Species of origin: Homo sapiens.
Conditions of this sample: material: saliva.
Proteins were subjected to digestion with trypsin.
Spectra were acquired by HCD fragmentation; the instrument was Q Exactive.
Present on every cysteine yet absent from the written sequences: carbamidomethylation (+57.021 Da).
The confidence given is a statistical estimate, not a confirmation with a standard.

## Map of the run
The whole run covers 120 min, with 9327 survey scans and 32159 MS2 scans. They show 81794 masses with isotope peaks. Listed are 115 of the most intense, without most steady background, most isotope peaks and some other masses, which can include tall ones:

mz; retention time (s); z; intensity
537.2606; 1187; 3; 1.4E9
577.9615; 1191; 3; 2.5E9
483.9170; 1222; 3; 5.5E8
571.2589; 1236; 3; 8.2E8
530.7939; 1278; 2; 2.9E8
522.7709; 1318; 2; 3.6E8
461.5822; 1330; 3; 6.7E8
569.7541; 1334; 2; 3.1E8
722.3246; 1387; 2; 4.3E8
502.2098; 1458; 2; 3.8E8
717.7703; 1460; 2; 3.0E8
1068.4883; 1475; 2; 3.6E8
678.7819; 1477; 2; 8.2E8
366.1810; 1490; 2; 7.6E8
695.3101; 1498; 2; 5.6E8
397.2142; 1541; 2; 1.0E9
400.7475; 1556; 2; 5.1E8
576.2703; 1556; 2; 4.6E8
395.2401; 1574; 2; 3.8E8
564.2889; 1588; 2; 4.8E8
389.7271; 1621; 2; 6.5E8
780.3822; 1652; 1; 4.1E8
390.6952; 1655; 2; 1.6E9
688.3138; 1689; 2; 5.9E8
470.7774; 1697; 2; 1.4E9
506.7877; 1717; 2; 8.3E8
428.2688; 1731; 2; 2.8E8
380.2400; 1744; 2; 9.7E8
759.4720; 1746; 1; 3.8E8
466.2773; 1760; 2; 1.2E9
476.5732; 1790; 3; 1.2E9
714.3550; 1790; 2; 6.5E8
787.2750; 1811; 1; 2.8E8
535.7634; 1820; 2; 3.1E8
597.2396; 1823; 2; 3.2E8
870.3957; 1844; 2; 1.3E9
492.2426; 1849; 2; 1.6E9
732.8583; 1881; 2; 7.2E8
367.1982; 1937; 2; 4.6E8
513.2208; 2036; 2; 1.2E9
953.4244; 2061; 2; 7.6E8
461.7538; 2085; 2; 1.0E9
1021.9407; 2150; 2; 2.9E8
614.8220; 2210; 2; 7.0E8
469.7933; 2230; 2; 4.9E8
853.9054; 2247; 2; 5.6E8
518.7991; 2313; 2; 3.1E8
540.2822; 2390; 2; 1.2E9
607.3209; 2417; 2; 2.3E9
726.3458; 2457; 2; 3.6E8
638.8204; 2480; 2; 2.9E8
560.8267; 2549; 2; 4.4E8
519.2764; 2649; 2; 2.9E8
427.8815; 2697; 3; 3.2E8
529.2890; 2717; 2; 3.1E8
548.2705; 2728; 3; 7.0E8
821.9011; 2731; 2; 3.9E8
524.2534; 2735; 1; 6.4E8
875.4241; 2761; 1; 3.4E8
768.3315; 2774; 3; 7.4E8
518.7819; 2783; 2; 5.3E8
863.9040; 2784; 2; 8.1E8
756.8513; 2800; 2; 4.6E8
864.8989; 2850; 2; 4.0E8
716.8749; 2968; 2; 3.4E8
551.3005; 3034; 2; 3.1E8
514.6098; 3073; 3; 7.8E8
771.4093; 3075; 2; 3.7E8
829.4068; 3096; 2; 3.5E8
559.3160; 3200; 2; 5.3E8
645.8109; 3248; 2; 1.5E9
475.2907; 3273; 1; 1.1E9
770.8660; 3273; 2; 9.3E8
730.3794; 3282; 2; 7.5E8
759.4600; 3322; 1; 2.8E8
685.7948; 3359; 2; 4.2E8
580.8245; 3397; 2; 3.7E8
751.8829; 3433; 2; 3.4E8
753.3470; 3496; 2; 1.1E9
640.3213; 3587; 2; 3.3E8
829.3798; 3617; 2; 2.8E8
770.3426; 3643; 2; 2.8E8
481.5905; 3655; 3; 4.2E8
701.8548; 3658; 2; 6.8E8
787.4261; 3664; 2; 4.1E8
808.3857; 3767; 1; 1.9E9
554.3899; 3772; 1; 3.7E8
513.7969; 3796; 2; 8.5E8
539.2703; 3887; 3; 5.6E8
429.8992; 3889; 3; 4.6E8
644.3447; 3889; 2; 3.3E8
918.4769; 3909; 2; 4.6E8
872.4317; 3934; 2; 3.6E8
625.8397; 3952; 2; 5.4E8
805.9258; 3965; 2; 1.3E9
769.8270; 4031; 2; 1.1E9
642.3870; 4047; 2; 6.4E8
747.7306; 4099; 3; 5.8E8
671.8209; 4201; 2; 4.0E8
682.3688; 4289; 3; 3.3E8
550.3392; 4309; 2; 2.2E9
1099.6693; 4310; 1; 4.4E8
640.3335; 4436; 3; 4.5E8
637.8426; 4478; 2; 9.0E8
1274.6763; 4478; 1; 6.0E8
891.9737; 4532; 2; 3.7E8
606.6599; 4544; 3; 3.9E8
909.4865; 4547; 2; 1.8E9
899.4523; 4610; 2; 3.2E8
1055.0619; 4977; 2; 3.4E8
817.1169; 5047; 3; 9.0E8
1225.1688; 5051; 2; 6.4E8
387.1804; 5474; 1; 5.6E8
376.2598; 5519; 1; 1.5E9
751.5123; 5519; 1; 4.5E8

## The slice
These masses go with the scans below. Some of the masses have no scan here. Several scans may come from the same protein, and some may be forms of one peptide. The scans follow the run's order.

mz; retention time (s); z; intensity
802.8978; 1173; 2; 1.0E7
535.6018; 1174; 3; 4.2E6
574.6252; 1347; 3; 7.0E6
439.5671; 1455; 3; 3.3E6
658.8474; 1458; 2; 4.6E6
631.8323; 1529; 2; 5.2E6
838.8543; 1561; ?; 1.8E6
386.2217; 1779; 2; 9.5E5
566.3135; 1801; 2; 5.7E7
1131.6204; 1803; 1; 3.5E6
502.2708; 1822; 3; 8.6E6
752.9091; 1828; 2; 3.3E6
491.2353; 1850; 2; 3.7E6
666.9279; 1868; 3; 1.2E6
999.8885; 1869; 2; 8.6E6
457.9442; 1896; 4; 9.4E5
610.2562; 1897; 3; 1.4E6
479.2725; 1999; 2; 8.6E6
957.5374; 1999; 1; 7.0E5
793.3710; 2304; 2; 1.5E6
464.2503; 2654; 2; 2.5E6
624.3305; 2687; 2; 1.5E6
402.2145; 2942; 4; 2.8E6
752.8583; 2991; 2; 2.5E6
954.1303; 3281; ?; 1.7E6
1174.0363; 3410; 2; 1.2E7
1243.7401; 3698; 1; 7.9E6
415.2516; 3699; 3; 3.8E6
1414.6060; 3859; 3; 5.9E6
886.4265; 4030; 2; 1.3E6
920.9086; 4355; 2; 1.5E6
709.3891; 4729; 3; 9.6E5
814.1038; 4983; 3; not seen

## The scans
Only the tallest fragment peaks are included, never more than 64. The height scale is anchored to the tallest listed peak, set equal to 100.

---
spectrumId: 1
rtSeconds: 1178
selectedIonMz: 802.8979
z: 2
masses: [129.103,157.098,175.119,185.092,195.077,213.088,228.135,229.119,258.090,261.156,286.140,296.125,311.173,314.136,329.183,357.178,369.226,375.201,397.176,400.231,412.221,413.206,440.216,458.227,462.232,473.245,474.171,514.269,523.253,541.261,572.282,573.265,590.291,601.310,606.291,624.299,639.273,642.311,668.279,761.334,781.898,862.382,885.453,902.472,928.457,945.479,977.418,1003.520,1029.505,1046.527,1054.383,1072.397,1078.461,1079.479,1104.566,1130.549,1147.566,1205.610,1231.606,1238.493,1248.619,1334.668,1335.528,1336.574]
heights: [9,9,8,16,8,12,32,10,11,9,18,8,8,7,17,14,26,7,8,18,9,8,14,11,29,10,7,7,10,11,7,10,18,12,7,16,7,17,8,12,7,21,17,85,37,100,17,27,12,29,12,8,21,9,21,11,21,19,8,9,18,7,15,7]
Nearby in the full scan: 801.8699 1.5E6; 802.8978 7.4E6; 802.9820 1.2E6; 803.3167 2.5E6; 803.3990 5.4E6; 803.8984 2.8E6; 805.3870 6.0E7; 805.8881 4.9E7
Explained peaks:
ion	m/z
y2	261.156
y3	375.201
y4	462.232
y5	590.291
y8	945.479
y8++	473.245
y9	1046.527
y10	1147.566
y11	1248.619
b3	228.135
b4	357.178
b5	458.227
b11++	572.282
y1-H2O	129.103
y5-NH3	573.265
y8-NH3	928.457
y9-NH3	1029.505
y10-NH3	1130.549
y11-NH3	1231.606
b5-H2O	440.216
b6-H2O	541.261
b7-H2O	642.311
a4	329.183
int(GV)	157.098
int(PS)	185.092
int(VE)	229.119
int(GVE)	286.140
Match: AGVETTTPSK[Carbamyl]QSNNK, probability 90%

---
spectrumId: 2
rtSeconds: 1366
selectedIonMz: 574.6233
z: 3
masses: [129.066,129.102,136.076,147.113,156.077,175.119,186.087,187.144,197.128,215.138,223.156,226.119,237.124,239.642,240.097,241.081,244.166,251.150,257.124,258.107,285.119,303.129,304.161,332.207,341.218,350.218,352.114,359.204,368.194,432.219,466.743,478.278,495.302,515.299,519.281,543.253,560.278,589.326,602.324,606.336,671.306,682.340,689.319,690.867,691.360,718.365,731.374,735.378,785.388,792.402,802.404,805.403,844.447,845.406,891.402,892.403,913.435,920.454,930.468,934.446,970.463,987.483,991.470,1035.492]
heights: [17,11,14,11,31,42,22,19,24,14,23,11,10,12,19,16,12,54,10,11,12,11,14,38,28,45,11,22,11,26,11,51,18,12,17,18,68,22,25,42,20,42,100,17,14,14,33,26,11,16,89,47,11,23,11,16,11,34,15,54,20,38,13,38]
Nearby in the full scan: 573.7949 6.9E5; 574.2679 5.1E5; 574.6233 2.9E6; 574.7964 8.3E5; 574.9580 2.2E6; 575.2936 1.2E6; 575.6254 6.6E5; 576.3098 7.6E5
Explained peaks:
ion	m/z
y1	175.119
y2	304.161
y3	432.219
y4	560.278
y5	689.319
y6	802.404
y7	930.468
y8	987.483
b2	251.150
b3	350.218
b4	478.278
b4++	239.642
b5	606.336
b6	735.378
b6++	368.194
b7	792.402
b8	920.454
y4-NH3	543.253
y5-H2O	671.306
y7-NH3	913.435
y8-NH3	970.463
b3-H2O	332.207
a2	223.156
int(GQ)	186.087
int(QE-H2O)	240.097
int(QQ)	257.124
int(QE)	258.107
int(LVQ)	341.218
Match: HLVQQEGQLEQQER, probability 99%

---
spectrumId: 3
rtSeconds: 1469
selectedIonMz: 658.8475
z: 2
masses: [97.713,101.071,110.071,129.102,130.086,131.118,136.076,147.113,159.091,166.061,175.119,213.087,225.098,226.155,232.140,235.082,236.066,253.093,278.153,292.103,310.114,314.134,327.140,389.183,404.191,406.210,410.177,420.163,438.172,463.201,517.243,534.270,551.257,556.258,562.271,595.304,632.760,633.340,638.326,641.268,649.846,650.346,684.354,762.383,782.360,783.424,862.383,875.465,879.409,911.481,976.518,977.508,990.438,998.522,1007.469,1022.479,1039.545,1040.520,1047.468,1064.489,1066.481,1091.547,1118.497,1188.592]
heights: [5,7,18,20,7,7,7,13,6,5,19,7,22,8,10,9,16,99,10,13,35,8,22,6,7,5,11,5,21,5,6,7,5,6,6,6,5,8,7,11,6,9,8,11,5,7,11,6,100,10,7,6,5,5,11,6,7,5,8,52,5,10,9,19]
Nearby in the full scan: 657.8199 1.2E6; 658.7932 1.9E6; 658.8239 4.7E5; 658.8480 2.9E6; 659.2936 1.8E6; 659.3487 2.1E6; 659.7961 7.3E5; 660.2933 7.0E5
Explained peaks:
ion	m/z
y1	147.113
y2	278.153
y3	406.210
y4	534.270
y5	633.340
y6	762.383
y7	875.465
y8	976.518
y9	1091.547
y10	1188.592
b2	226.155
b6	684.354
b7	783.424
b8	911.481
b9	1039.545
y1-H2O	129.102
y1-NH3	130.086
y3-NH3	389.183
y4-NH3	517.243
precursor-H2O++	649.846
int(PDT)	314.134
int(PDTIE)	556.258
imm(Q)	101.071
precursor-H2O++ M+1	650.346
Match: KPDTIEVQQMK, probability 99%
Likely co-fragmented peptide: DHGQPGYNSWR/2 at m/z 658.79, with y1 175.119, b2 253.093, b3 310.114, b4 438.172, y4 562.271, y6 782.360, y7 879.409, y8 1007.469, y9 1064.489

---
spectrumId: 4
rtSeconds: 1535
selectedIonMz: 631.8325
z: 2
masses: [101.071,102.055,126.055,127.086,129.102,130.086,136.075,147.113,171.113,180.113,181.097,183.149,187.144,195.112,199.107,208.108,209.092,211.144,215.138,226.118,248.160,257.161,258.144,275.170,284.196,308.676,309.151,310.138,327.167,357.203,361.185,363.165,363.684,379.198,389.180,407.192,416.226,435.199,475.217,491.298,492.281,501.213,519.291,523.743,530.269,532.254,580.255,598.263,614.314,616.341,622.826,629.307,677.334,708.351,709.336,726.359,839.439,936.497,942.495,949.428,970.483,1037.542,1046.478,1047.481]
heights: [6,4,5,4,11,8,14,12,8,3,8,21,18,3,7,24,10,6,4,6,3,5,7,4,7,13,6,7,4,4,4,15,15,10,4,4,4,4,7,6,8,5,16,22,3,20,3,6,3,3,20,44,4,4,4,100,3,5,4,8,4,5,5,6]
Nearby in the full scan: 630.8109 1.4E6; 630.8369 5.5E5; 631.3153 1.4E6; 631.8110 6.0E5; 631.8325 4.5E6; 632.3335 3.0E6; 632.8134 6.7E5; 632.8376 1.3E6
Explained peaks:
ion	m/z
y1	147.113
y2	275.170
y3	435.199
y4	532.254
y5	629.307
y6	726.359
y6++	363.684
y7	839.439
y8	936.497
y9	1037.542
b2	226.118
b3	327.167
y1-H2O	129.102
y1-NH3	130.086
y2-H2O	257.161
y2-NH3	258.144
y6-NH3	709.336
b2-H2O	208.108
b2-NH3	209.092
b3-NH3	310.138
b4-NH3	407.192
b5-H2O	519.291
b6-H2O	616.341
b9-H2O	970.483
a1	101.071
precursor-H2O++	622.826
int(PT-CO)	171.113
int(PT-H2O)	181.097
int(PL-CO)	183.149
int(PP)	195.112
int(PT)	199.107
int(PL)	211.144
int(PPPCQ)	580.255
Match: QPTPLPPPCQK, probability 99%

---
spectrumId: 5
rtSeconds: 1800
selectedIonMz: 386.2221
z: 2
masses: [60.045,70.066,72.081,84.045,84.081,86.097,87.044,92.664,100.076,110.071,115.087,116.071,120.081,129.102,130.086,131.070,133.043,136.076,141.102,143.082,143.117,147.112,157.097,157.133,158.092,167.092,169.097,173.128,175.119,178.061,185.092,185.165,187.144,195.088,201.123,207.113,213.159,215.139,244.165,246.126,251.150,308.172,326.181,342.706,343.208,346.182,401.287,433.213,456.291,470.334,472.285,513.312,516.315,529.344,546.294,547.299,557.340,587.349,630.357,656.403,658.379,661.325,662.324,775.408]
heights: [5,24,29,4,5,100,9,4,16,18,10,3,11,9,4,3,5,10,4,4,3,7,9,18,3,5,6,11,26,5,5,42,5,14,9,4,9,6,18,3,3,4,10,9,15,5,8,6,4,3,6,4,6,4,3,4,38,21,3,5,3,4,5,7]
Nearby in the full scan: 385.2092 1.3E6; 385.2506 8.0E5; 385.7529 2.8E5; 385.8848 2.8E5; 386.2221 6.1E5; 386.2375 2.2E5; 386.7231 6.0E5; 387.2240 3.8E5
Explained peaks:
ion	m/z
y1	175.119
y3	401.287
y4	516.315
y5	587.349
y6++	342.706
b2	185.092
y1-NH3	158.092
a1	60.045
a2	157.097
imm(P)	70.066
imm(L/I)	86.097
Match: SPADLIR, probability 80% / anything else, probability 20%

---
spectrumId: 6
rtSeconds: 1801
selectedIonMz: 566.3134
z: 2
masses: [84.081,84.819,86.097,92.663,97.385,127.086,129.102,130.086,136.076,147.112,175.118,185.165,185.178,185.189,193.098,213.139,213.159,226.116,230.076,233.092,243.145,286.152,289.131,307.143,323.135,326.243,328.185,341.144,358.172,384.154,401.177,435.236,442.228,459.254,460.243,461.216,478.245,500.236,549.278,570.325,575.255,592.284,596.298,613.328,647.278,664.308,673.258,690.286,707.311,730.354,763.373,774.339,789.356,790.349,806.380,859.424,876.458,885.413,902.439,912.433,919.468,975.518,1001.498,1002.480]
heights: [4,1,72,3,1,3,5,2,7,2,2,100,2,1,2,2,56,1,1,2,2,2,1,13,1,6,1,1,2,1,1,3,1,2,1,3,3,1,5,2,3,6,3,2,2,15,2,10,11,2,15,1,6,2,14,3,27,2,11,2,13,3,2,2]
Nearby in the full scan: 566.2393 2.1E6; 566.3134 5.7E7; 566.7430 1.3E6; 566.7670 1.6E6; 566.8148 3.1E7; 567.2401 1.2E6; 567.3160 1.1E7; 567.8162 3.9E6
Explained peaks:
ion	m/z
y1	147.112
y2	307.143
y3	478.245
y4	592.284
y5	707.311
y6	806.380
y7	919.468
y7++	460.243
b2	213.159
b3	326.243
y1-H2O	129.102
y1-NH3	130.086
y2-H2O	289.131
y3-NH3	461.216
y4-NH3	575.255
y5-NH3	690.286
y6-NH3	789.356
y7-NH3	902.439
y8-NH3	1001.498
a2	185.165
int(DN)	230.076
int(NK[Carbamyl])	286.152
int(LVD)	328.185
int(DNK[Carbamyl])	401.177
int(LVDN)	442.228
imm(K-NH3)	84.081
imm(L/I)	86.097
Match: IVLVDNK[Carbamyl]CK, probability 90%

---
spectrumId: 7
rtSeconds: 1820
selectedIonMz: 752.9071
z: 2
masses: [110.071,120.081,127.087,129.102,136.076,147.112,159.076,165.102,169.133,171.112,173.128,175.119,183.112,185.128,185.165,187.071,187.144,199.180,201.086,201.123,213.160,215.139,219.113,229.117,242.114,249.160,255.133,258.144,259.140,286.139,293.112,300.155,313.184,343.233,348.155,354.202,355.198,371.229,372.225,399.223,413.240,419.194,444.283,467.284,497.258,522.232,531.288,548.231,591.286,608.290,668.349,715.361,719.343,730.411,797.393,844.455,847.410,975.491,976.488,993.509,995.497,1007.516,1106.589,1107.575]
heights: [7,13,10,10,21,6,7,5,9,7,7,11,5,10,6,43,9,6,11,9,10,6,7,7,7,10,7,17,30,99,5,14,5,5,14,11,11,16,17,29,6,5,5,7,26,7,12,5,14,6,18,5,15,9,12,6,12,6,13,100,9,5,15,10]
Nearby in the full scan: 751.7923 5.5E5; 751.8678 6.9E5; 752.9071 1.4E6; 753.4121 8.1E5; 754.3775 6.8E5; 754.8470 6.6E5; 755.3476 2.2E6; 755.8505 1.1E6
Explained peaks:
ion	m/z
y1	147.112
y4	531.288
y5	668.349
y6	797.393
y8	993.509
y8++	497.258
y9	1106.589
b2	187.071
b3	286.139
b4	399.223
y1-H2O	129.102
y8-H2O	975.491
y8-NH3	976.488
a2	159.076
a3	258.144
a4	371.229
int(VL-CO)	185.165
int(EV-CO)	201.123
int(VL)	213.160
int(EV)	229.117
int(PVEHQ)	591.286
int(PVEHQQ)	719.343
imm(H)	110.071
Match: GEVLLPVEHQQQK, probability 99%

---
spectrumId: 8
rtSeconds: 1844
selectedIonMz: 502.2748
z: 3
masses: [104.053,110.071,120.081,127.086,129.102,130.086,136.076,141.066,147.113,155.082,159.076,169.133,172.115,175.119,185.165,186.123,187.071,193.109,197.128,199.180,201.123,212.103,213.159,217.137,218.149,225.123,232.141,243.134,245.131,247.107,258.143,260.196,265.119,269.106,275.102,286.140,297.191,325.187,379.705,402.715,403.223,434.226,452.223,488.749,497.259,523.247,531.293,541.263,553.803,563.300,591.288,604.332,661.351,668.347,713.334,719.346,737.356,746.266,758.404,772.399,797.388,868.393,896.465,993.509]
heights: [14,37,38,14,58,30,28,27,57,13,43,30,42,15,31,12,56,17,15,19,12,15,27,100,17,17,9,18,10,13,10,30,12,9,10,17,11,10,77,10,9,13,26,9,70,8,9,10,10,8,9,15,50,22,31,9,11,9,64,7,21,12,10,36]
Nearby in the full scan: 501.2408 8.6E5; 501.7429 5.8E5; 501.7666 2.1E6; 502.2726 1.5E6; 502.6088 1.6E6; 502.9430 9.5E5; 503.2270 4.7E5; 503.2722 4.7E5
Same neutral mass as scan 7, in a different charge state and at about the same time. The peaks in common include scan 7's b2, b3, y1, y4, y5, y6, y8 and y8++.
Explained peaks:
ion	m/z
y1	147.113
y4	531.293
y5	668.347
y6	797.388
y7	896.465
y8	993.509
y8++	497.259
y9++	553.803
b2	187.071
b3	286.140
y1-H2O	129.102
y1-NH3	130.086
y8-NH3++	488.749
a2	159.076
a3	258.143
int(PVEHQ)	591.288
int(PVEHQQ)	719.346
imm(H)	110.071
Match: GEVLLPVEHQQQK, probability 99%

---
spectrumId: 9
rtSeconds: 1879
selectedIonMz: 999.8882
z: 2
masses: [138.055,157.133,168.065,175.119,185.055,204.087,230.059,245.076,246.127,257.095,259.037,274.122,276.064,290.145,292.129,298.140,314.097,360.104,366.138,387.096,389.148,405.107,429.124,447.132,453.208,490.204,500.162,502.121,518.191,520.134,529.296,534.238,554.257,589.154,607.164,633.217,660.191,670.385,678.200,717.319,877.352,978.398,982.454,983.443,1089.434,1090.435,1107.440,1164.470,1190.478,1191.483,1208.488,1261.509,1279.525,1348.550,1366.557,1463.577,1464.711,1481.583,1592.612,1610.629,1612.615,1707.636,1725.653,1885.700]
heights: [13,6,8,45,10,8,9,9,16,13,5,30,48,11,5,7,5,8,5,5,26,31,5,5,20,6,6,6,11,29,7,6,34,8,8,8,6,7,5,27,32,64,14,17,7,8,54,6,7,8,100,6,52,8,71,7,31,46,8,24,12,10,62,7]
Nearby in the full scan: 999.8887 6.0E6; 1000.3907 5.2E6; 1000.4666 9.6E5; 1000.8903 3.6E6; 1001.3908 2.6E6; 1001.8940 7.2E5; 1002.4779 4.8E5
Explained peaks:
ion	m/z
y1	175.119
y2	290.145
y3	453.208
y4	554.257
y5	717.319
y6	877.352
y7	978.398
y8	1107.440
y9	1208.488
y10	1279.525
y11	1366.557
y12	1481.583
y13	1610.629
y14	1725.653
y15	1885.700
b2	274.122
b3	389.148
b4	518.191
b5	633.217
y8-H2O	1089.434
y9-H2O	1190.478
y10-H2O	1261.509
y11-H2O	1348.550
y12-H2O	1463.577
y13-H2O	1592.612
y14-H2O	1707.636
a2	246.127
int(DE)	245.076
int(CD)	276.064
int(DED)	360.104
int(CDE-H2O)	387.096
int(CDE)	405.107
int(DEDS)	447.132
int(CDED)	520.134
y8-H2O M+1	1090.435
y9-H2O M+1	1191.483
Match: ICDEDSATETCYTYDR, probability 99%

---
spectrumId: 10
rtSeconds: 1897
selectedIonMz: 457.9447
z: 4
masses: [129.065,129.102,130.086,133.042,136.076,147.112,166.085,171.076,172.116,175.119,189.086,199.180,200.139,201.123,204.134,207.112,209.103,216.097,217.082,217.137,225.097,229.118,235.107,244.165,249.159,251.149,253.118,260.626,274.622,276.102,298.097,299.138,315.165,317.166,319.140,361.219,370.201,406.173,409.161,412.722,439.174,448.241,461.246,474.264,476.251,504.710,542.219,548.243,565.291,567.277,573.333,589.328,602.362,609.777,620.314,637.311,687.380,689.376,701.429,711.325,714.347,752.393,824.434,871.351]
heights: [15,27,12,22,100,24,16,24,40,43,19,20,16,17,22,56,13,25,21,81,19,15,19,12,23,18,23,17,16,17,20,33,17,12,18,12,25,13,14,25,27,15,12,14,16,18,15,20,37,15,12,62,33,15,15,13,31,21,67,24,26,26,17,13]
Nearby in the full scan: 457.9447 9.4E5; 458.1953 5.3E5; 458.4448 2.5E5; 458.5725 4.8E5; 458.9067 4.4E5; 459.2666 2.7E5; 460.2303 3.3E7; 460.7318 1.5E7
Explained peaks:
ion	m/z
y2	319.140
y3	406.173
y6	711.325
y7	871.351
y8++	504.710
y10++	609.777
b2	217.082
a2	189.086
imm(C(cam))	133.042
imm(Y)	136.076
Match: TDSFCPLHCPAHSHY, probability 90%

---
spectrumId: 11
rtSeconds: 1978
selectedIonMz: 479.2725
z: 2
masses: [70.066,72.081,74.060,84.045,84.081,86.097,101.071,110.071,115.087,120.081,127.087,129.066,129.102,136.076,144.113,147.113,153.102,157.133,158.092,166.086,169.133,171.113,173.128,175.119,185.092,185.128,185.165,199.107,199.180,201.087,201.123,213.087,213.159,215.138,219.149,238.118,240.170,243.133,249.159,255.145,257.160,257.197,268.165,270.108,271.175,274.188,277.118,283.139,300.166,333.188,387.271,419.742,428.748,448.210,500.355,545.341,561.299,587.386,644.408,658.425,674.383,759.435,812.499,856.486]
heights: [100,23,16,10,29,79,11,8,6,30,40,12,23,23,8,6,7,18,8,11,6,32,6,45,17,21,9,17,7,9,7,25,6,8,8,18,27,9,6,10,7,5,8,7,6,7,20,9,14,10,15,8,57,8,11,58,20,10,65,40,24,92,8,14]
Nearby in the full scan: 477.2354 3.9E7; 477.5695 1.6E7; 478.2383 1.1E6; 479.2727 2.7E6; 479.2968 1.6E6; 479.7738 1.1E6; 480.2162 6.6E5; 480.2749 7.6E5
Explained peaks:
ion	m/z
y1	175.119
y2	274.188
y3	387.271
y4	500.355
y5	587.386
y6	644.408
y7	759.435
y8	856.486
y8++	428.748
b2	199.107
y1-NH3	158.092
y2-NH3	257.160
y8-H2O++	419.742
a1	74.060
a2	171.113
int(SL-CO)	173.128
int(PD-CO)	185.092
int(LV-CO)	185.165
int(SL)	201.123
int(PD)	213.087
int(LV)	213.159
int(PDG)	270.108
imm(P)	70.066
imm(V)	72.081
imm(L/I)	86.097
Match: TPDGSLLVR, probability 99%

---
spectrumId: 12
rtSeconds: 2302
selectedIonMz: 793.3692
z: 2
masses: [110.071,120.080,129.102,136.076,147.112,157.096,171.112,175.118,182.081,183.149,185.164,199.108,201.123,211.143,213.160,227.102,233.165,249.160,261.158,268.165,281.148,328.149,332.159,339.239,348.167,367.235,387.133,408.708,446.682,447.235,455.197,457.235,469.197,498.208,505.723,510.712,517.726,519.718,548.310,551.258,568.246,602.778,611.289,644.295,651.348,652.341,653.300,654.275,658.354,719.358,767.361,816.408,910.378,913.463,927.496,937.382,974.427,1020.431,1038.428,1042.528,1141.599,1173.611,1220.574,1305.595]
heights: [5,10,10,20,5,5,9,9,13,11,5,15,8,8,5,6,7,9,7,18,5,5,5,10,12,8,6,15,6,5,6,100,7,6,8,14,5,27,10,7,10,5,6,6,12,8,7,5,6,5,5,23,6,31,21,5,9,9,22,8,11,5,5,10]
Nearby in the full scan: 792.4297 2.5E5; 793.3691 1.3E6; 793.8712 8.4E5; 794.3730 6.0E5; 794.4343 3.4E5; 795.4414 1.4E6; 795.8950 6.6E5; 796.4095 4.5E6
Explained peaks:
ion	m/z
y1	182.081
y2	281.148
y5	548.310
b2	199.108
b3	328.149
b8	910.378
b9	1038.428
b9++	519.718
b10++	568.246
b12	1305.595
b12++	653.300
b8-H2O++	446.682
b9-H2O	1020.431
b9-H2O++	510.712
b12-H2O++	644.295
a2	171.112
int(PLG)	268.165
int(PLGV)	367.235
int(PEC)	387.133
int(PSHTQ)	551.258
imm(H)	110.071
imm(Y)	136.076
Match: TPECPSHTQPLGVY, probability 99%

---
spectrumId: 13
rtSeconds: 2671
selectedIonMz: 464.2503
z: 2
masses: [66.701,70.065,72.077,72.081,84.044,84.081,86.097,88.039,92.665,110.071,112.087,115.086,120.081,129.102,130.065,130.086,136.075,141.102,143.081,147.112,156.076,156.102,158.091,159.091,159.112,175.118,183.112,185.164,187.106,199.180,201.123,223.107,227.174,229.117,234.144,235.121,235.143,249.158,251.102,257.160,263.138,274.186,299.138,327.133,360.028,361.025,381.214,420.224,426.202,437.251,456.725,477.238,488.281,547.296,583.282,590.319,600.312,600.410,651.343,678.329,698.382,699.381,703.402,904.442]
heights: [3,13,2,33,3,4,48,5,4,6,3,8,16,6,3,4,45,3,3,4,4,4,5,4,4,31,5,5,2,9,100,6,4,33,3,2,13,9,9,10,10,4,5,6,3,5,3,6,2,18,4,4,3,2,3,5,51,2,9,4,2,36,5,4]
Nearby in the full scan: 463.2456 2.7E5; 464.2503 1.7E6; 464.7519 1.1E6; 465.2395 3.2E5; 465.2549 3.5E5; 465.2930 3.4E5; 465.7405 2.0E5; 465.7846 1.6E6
Explained peaks:
ion	m/z
y1	175.118
y2	274.186
y3	437.251
y4	600.312
y5	699.381
b2	229.117
y1-NH3	158.091
y2-NH3	257.160
y3-NH3	420.224
y4-NH3	583.282
a1	88.039
a2	201.123
int(VY-CO)	235.143
int(VY)	263.138
int(YY-CO)	299.138
int(YY)	327.133
int(VYY)	426.202
imm(V)	72.081
imm(L/I)	86.097
imm(R-NH3)	112.087
imm(Y)	136.075
Match: DLVYYVR, probability 99%

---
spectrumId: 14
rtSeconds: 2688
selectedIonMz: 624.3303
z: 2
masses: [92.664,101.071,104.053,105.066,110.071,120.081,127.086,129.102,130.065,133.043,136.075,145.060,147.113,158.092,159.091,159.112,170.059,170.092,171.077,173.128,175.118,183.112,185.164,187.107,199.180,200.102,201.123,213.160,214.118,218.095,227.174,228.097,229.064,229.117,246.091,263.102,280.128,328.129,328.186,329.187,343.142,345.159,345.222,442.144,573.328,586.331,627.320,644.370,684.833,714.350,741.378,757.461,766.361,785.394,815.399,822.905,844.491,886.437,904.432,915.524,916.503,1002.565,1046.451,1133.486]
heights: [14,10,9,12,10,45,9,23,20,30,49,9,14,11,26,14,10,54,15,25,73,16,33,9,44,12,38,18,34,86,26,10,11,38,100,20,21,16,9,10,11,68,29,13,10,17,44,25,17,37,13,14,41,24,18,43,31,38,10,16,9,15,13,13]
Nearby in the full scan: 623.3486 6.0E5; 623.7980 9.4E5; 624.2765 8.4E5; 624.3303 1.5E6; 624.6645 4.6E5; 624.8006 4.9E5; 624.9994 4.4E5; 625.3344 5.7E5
Explained peaks:
ion	m/z
y1	175.118
y3	345.222
y5	573.328
y6	644.370
y7	757.461
y8	844.491
y9	915.524
y10	1002.565
b2	145.060
y1-NH3	158.092
b3-H2O	228.097
Match: SGTSASLAIS[Formyl]GLR, probability 85% / anything else, probability 15%

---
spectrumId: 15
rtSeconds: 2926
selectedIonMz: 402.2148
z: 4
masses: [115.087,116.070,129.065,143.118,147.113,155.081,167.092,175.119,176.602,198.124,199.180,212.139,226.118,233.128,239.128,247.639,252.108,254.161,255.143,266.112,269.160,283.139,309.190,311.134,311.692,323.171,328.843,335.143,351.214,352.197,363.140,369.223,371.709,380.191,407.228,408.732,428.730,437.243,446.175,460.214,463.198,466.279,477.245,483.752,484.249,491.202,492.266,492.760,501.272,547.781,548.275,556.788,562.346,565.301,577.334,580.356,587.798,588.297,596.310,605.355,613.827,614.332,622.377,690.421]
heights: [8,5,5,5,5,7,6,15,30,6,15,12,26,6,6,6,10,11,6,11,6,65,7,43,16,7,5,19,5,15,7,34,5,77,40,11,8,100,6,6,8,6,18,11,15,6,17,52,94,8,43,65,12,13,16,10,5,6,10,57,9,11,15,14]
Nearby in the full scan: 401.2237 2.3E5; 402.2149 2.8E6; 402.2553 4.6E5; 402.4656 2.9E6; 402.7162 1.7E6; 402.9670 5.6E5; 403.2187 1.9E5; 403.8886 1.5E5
Explained peaks:
ion	m/z
y1	175.119
y3	369.223
y5	622.377
y5++	311.692
y7++	408.732
y8++	437.243
y9++	501.272
y10++	565.301
y11++	613.827
b2	226.118
b3	283.139
b4	380.191
b5	477.245
y2-H2O	254.161
y3-H2O	351.214
y3-NH3	352.197
y3-NH3++	176.602
y5-NH3	605.355
y6-NH3++	371.709
y8-NH3++	428.730
y9-NH3++	492.760
y10-NH3++	556.788
b3-NH3	266.112
b5-NH3	460.214
a2	198.124
a3	255.143
int(GP)	155.081
int(GGH)	252.108
int(PPQ)	323.171
y11++ M+1	614.332
Match: PQGPPQQGGHPRPPR, probability 90%

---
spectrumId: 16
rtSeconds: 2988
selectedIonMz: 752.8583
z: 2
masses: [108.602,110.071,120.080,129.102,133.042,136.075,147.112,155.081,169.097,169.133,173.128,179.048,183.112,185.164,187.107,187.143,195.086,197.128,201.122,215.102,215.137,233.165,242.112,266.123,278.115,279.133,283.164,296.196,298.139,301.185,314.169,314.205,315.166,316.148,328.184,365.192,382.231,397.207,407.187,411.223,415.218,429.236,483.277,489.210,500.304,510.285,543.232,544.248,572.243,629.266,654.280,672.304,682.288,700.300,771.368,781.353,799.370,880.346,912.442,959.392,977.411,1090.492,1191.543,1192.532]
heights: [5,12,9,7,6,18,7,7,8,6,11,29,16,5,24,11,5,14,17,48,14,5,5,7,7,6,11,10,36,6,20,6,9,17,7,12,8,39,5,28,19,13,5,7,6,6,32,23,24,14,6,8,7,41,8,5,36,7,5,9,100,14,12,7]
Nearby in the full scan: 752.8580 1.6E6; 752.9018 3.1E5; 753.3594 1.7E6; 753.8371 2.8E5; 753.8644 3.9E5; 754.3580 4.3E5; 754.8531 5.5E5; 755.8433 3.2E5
Explained peaks:
ion	m/z
y1	179.048
y2	278.115
y5	543.232
y9	977.411
y9++	489.210
y10	1090.492
y11	1191.543
b2	215.102
b3	314.169
b4	415.218
y9-H2O	959.392
b4-H2O	397.207
b5-H2O	510.285
a2	187.107
int(VT-CO)	173.128
int(VT-H2O)	183.112
int(TL-CO)	187.143
int(HG)	195.086
int(TL-H2O)	197.128
int(VT)	201.122
int(TL)	215.137
int(HGA)	266.123
int(VTL-H2O)	296.196
int(DVT-H2O)	298.139
int(VTL)	314.205
int(DVT)	316.148
int(HGAV)	365.192
int(DVTL)	429.236
int(PSSYH)	572.243
int(PSSYHG)	629.266
imm(H)	110.071
imm(C(cam))	133.042
imm(Y)	136.075
Match: VDVTLPSSYHGAVC, probability 99%

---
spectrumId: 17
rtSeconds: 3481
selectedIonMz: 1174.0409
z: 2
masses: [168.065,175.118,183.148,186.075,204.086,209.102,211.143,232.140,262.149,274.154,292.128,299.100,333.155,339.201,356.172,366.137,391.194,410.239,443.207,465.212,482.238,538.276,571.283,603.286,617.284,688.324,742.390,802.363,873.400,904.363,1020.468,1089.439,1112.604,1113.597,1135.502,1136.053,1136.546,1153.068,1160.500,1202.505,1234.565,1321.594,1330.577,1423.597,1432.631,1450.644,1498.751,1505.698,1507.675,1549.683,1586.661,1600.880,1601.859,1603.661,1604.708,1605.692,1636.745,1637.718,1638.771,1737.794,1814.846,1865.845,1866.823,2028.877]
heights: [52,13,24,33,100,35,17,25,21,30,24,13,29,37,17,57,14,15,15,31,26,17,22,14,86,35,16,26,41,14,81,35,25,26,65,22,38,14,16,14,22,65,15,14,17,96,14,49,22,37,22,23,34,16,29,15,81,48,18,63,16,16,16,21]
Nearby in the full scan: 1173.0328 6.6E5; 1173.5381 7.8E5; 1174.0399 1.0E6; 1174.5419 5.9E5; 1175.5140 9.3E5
Explained peaks:
ion	m/z
y1	175.118
y2	262.149
y3	391.194
y5	617.284
y6	688.324
y7	802.363
y8	873.400
y9	1020.468
y10	1135.502
y11	1234.565
y12	1321.594
y13	1450.644
y14	1549.683
y15	1636.745
y16	1737.794
y17	1865.845
y18	2028.877
b3	482.238
y13-H2O	1432.631
b3-NH3	465.212
int(YQ)	292.128
int(FAN)	333.155
Match: [Carbamyl]-KFYQTSVESVDFANAPEESR, probability 45% / K[Carbamyl]FYQTSVESVDFANAPEESR, probability 40%

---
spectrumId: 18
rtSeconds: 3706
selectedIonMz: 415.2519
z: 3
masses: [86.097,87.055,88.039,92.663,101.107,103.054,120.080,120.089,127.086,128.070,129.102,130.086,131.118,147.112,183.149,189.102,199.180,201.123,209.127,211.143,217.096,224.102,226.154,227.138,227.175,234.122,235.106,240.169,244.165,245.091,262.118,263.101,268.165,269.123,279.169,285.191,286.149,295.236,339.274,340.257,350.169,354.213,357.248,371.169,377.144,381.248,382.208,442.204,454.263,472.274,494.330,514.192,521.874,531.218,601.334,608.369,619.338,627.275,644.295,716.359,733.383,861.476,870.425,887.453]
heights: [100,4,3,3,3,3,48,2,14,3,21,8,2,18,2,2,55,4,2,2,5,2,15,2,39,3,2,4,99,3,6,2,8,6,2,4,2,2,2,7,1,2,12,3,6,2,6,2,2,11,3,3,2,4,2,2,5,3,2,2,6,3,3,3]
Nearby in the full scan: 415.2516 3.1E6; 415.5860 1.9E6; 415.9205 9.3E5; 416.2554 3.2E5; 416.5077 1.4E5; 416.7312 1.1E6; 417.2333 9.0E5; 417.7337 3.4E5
Explained peaks:
ion	m/z
y1	147.112
y4	472.274
y5	619.338
y7	861.476
b2	227.175
y1-H2O	129.102
y1-NH3	130.086
y4-H2O	454.263
y5-H2O	601.334
b5-NH3	608.369
a2	199.180
int(RE)	286.149
imm(L/I)	86.097
imm(D)	88.039
imm(K)	101.107
imm(F)	120.080
Match: IIREIFPDIK, probability 90% / IIREIFDPIK, probability 5%

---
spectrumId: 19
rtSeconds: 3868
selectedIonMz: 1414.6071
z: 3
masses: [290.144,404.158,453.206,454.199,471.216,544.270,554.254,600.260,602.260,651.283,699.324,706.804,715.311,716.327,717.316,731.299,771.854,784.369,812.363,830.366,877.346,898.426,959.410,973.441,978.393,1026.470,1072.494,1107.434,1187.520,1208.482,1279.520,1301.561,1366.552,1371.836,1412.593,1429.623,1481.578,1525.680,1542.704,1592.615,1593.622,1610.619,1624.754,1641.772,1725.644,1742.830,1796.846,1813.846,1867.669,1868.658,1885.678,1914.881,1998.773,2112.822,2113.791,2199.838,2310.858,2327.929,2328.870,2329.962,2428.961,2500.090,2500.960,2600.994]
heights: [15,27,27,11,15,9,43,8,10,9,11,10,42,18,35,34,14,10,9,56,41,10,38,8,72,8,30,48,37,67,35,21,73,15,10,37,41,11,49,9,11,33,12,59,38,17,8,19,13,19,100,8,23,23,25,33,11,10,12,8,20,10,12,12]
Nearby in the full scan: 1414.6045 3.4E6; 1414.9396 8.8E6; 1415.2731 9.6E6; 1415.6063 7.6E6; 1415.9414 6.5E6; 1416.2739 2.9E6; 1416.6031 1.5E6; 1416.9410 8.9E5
Relative to scan 9, this peptide measures about 2243.04 Da heavier. Recurring here: scan 9's y8, y9, y10, y11, y12, y13, y14 and y15.
Explained peaks:
ion	m/z
y2	290.144
y3	453.206
y4	554.254
y5	717.316
y6	877.346
y7	978.393
y8	1107.434
y9	1208.482
y10	1279.520
y11	1366.552
y12	1481.578
y13	1610.619
y14	1725.644
y15	1885.678
y16	1998.773
y18	2199.838
b3	404.158
b5	602.260
b6	731.299
b7	830.366
b8	959.410
b9	1072.494
b10	1187.520
b11	1301.561
b11++	651.283
b12	1429.623
b12++	715.311
b13	1542.704
b13++	771.854
b14	1641.772
b15	1742.830
b16	1813.846
y13-H2O	1592.615
y15-H2O	1867.669
y15-NH3	1868.658
y19-NH3	2310.858
b7-H2O	812.363
b12-NH3	1412.593
b12-NH3++	706.804
b13-NH3	1525.680
b14-NH3	1624.754
b16-H2O++	898.426
int(LDNQ)	471.216
y13-H2O M+1	1593.622
Match: KCDPTEVELDNQIVTATQSNICDEDSATETCYTYDR, probability 99%

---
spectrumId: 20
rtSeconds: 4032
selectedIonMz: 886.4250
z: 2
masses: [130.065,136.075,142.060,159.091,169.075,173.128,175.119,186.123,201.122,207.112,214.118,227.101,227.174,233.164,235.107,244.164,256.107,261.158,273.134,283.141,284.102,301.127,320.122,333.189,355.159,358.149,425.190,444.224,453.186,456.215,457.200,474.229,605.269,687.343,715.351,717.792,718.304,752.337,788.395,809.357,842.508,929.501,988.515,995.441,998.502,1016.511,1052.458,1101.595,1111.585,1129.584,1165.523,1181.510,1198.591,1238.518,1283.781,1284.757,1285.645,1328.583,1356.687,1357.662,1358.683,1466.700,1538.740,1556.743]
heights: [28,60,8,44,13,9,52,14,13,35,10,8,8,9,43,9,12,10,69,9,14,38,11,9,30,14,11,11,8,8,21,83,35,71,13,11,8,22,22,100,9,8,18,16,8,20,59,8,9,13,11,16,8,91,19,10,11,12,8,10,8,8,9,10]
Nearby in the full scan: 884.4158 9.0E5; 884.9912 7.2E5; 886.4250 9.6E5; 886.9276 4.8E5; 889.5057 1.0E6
Explained peaks:
ion	m/z
y2	333.189
y5	687.343
y6	788.395
y8	1016.511
y9	1129.584
y12	1466.700
b2	235.107
y3-NH3	444.224
y8-H2O	998.502
y9-H2O	1111.585
a2	207.112
int(PEQ)	355.159
imm(Y)	136.075
imm(W)	159.091
Match: YAASSYLS[Formyl]LTPEQWK, probability 80% / anything else, probability 20%

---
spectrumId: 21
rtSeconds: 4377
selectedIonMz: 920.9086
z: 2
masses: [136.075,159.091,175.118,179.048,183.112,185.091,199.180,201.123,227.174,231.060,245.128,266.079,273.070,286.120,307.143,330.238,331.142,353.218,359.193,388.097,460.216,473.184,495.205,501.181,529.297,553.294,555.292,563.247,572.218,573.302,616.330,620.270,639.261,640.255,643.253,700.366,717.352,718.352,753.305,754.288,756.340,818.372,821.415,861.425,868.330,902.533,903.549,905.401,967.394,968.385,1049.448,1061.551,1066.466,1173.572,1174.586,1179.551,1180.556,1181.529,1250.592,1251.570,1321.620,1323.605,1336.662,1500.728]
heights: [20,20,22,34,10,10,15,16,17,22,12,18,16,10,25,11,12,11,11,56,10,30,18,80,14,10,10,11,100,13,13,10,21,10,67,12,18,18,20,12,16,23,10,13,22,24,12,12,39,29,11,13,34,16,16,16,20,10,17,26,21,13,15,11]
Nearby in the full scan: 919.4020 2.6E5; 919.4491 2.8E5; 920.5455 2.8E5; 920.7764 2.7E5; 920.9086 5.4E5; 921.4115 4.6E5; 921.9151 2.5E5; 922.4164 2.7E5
Explained peaks:
ion	m/z
y1	179.048
y2	266.079
y5	563.247
y6	620.270
y8	818.372
y9	905.401
Match: EEFCGLLSSPTGPLSSC, probability 80% / anything else, probability 20%

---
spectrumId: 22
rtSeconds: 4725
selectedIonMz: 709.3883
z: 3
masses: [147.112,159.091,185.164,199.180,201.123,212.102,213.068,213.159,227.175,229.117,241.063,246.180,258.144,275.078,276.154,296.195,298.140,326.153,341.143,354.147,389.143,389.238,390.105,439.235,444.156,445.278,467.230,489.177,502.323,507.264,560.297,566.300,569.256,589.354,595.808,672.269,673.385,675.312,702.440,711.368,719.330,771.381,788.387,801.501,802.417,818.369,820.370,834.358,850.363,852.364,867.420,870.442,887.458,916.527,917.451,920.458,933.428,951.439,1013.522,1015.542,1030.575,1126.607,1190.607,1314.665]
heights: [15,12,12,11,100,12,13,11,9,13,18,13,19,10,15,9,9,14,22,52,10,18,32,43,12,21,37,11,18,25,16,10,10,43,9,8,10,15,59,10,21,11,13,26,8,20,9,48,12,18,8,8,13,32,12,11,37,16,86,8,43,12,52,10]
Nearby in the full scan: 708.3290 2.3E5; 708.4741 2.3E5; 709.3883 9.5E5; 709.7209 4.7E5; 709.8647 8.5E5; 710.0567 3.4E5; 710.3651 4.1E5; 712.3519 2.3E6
Explained peaks:
ion	m/z
y1	147.112
y4	445.278
y5	560.297
y6	673.385
y7	802.417
y9	1013.522
y9++	507.264
y10	1126.607
b6	675.312
b7	788.387
b8	887.458
y2-NH3	258.144
b2-NH3	212.102
b4-H2O	439.235
b8-NH3	870.442
int(PNE)	341.143
int(PNEID)	569.256
Match: GK[Carbamyl]DLSMIVLLPNEIDGLQK, probability 80% / [Carbamyl]-GKDLSMIVLLPNEIDGLQK, probability 5%

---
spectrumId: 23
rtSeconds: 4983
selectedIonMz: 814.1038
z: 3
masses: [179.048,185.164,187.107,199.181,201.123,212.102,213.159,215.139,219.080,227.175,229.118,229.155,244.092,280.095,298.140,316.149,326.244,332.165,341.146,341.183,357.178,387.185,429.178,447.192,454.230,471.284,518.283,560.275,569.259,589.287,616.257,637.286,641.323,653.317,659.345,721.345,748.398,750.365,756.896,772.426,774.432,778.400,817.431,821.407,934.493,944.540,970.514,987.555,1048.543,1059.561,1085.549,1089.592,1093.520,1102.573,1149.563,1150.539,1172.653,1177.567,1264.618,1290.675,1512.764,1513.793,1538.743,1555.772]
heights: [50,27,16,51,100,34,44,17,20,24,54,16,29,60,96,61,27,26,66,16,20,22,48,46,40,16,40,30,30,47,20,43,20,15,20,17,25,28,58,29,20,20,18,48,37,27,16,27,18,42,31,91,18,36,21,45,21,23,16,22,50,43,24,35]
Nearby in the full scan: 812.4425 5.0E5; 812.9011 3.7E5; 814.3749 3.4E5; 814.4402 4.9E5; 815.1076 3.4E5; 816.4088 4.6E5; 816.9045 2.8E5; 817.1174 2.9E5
Explained peaks: none
Match: no confident match

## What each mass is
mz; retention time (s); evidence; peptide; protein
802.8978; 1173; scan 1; AGVETTTPSK[Carbamyl]QSNNK; IGLC2 (or a close relative)
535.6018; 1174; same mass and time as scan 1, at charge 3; AGVETTTPSK[Carbamyl]QSNNK; IGLC2 (or a close relative)
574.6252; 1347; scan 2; HLVQQEGQLEQQER; IVL
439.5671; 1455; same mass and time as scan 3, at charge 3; KPDTIEVQQMK; EZR (or a close relative)
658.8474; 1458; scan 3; KPDTIEVQQMK; EZR (or a close relative)
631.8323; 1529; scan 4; QPTPLPPPCQK; IVL
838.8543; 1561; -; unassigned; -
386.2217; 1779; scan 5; SPADLIR (uncertain); OS9, if the peptide is right
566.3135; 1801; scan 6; IVLVDNK[Carbamyl]CK; JCHAIN
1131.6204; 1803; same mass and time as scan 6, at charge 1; IVLVDNK[Carbamyl]CK; JCHAIN
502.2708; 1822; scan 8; GEVLLPVEHQQQK; IVL
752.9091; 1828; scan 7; GEVLLPVEHQQQK; IVL
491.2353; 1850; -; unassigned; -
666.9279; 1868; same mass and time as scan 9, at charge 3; ICDEDSATETCYTYDR; JCHAIN
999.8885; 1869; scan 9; ICDEDSATETCYTYDR; JCHAIN
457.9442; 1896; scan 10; TDSFCPLHCPAHSHY; FCGBP
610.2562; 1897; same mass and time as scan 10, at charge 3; TDSFCPLHCPAHSHY; FCGBP
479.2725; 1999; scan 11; TPDGSLLVR; FCGBP
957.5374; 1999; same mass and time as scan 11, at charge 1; TPDGSLLVR; FCGBP
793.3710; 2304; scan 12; TPECPSHTQPLGVY; Immunoglobulin delta heavy chain (P0DOX3) (or a close relative)
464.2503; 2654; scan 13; DLVYYVR; FCGBP
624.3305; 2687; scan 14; SGTSASLAIS[Formyl]GLR; IGLV1-47
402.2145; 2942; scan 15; PQGPPQQGGHPRPPR; -
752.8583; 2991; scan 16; VDVTLPSSYHGAVC; FCGBP
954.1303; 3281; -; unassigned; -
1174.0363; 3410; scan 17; [Carbamyl]-KFYQTSVESVDFANAPEESR (site uncertain); SERPINB3
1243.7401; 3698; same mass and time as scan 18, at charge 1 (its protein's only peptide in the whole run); IIREIFPDIK; RFX5 (rests on one peptide)
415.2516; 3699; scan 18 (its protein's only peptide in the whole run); IIREIFPDIK; RFX5 (rests on one peptide)
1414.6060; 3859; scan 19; KCDPTEVELDNQIVTATQSNICDEDSATETCYTYDR; JCHAIN
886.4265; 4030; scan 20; YAASSYLS[Formyl]LTPEQWK (uncertain); IGLC2 (or a close relative), if the peptide is right
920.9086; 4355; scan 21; EEFCGLLSSPTGPLSSC (uncertain); FCGBP, if the peptide is right
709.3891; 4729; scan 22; GK[Carbamyl]DLSMIVLLPNEIDGLQK (site uncertain); SERPINB3 (or a close relative)
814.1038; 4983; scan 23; unassigned; -

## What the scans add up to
- Scans 2, 4, 7 and 8: 3 peptides of Involucrin (IVL, P07476). These scans cover residues 36-46, 405-418 and 563-575 of its 585 residues.
- Scans 6, 9 and 19: 3 peptides of Immunoglobulin J chain (JCHAIN, P01591). These scans cover residues 28-36 and 93-128 of its 159 residues.
- Scans 10, 11, 13 and 16: 4 peptides of IgGFc-binding protein (FCGBP, Q9Y6R7). These scans cover residues 1369-1375, 1799-1812, 5113-5127 and 5333-5341 of its 5405 residues. Scan 21 may belong here too.
- Scans 17 and 22: 2 peptides of Serpin B3 (SERPINB3, P29508). These scans cover residues 125-144 and 238-256 of its 390 residues. 1 of the peptides could also come from a close relative.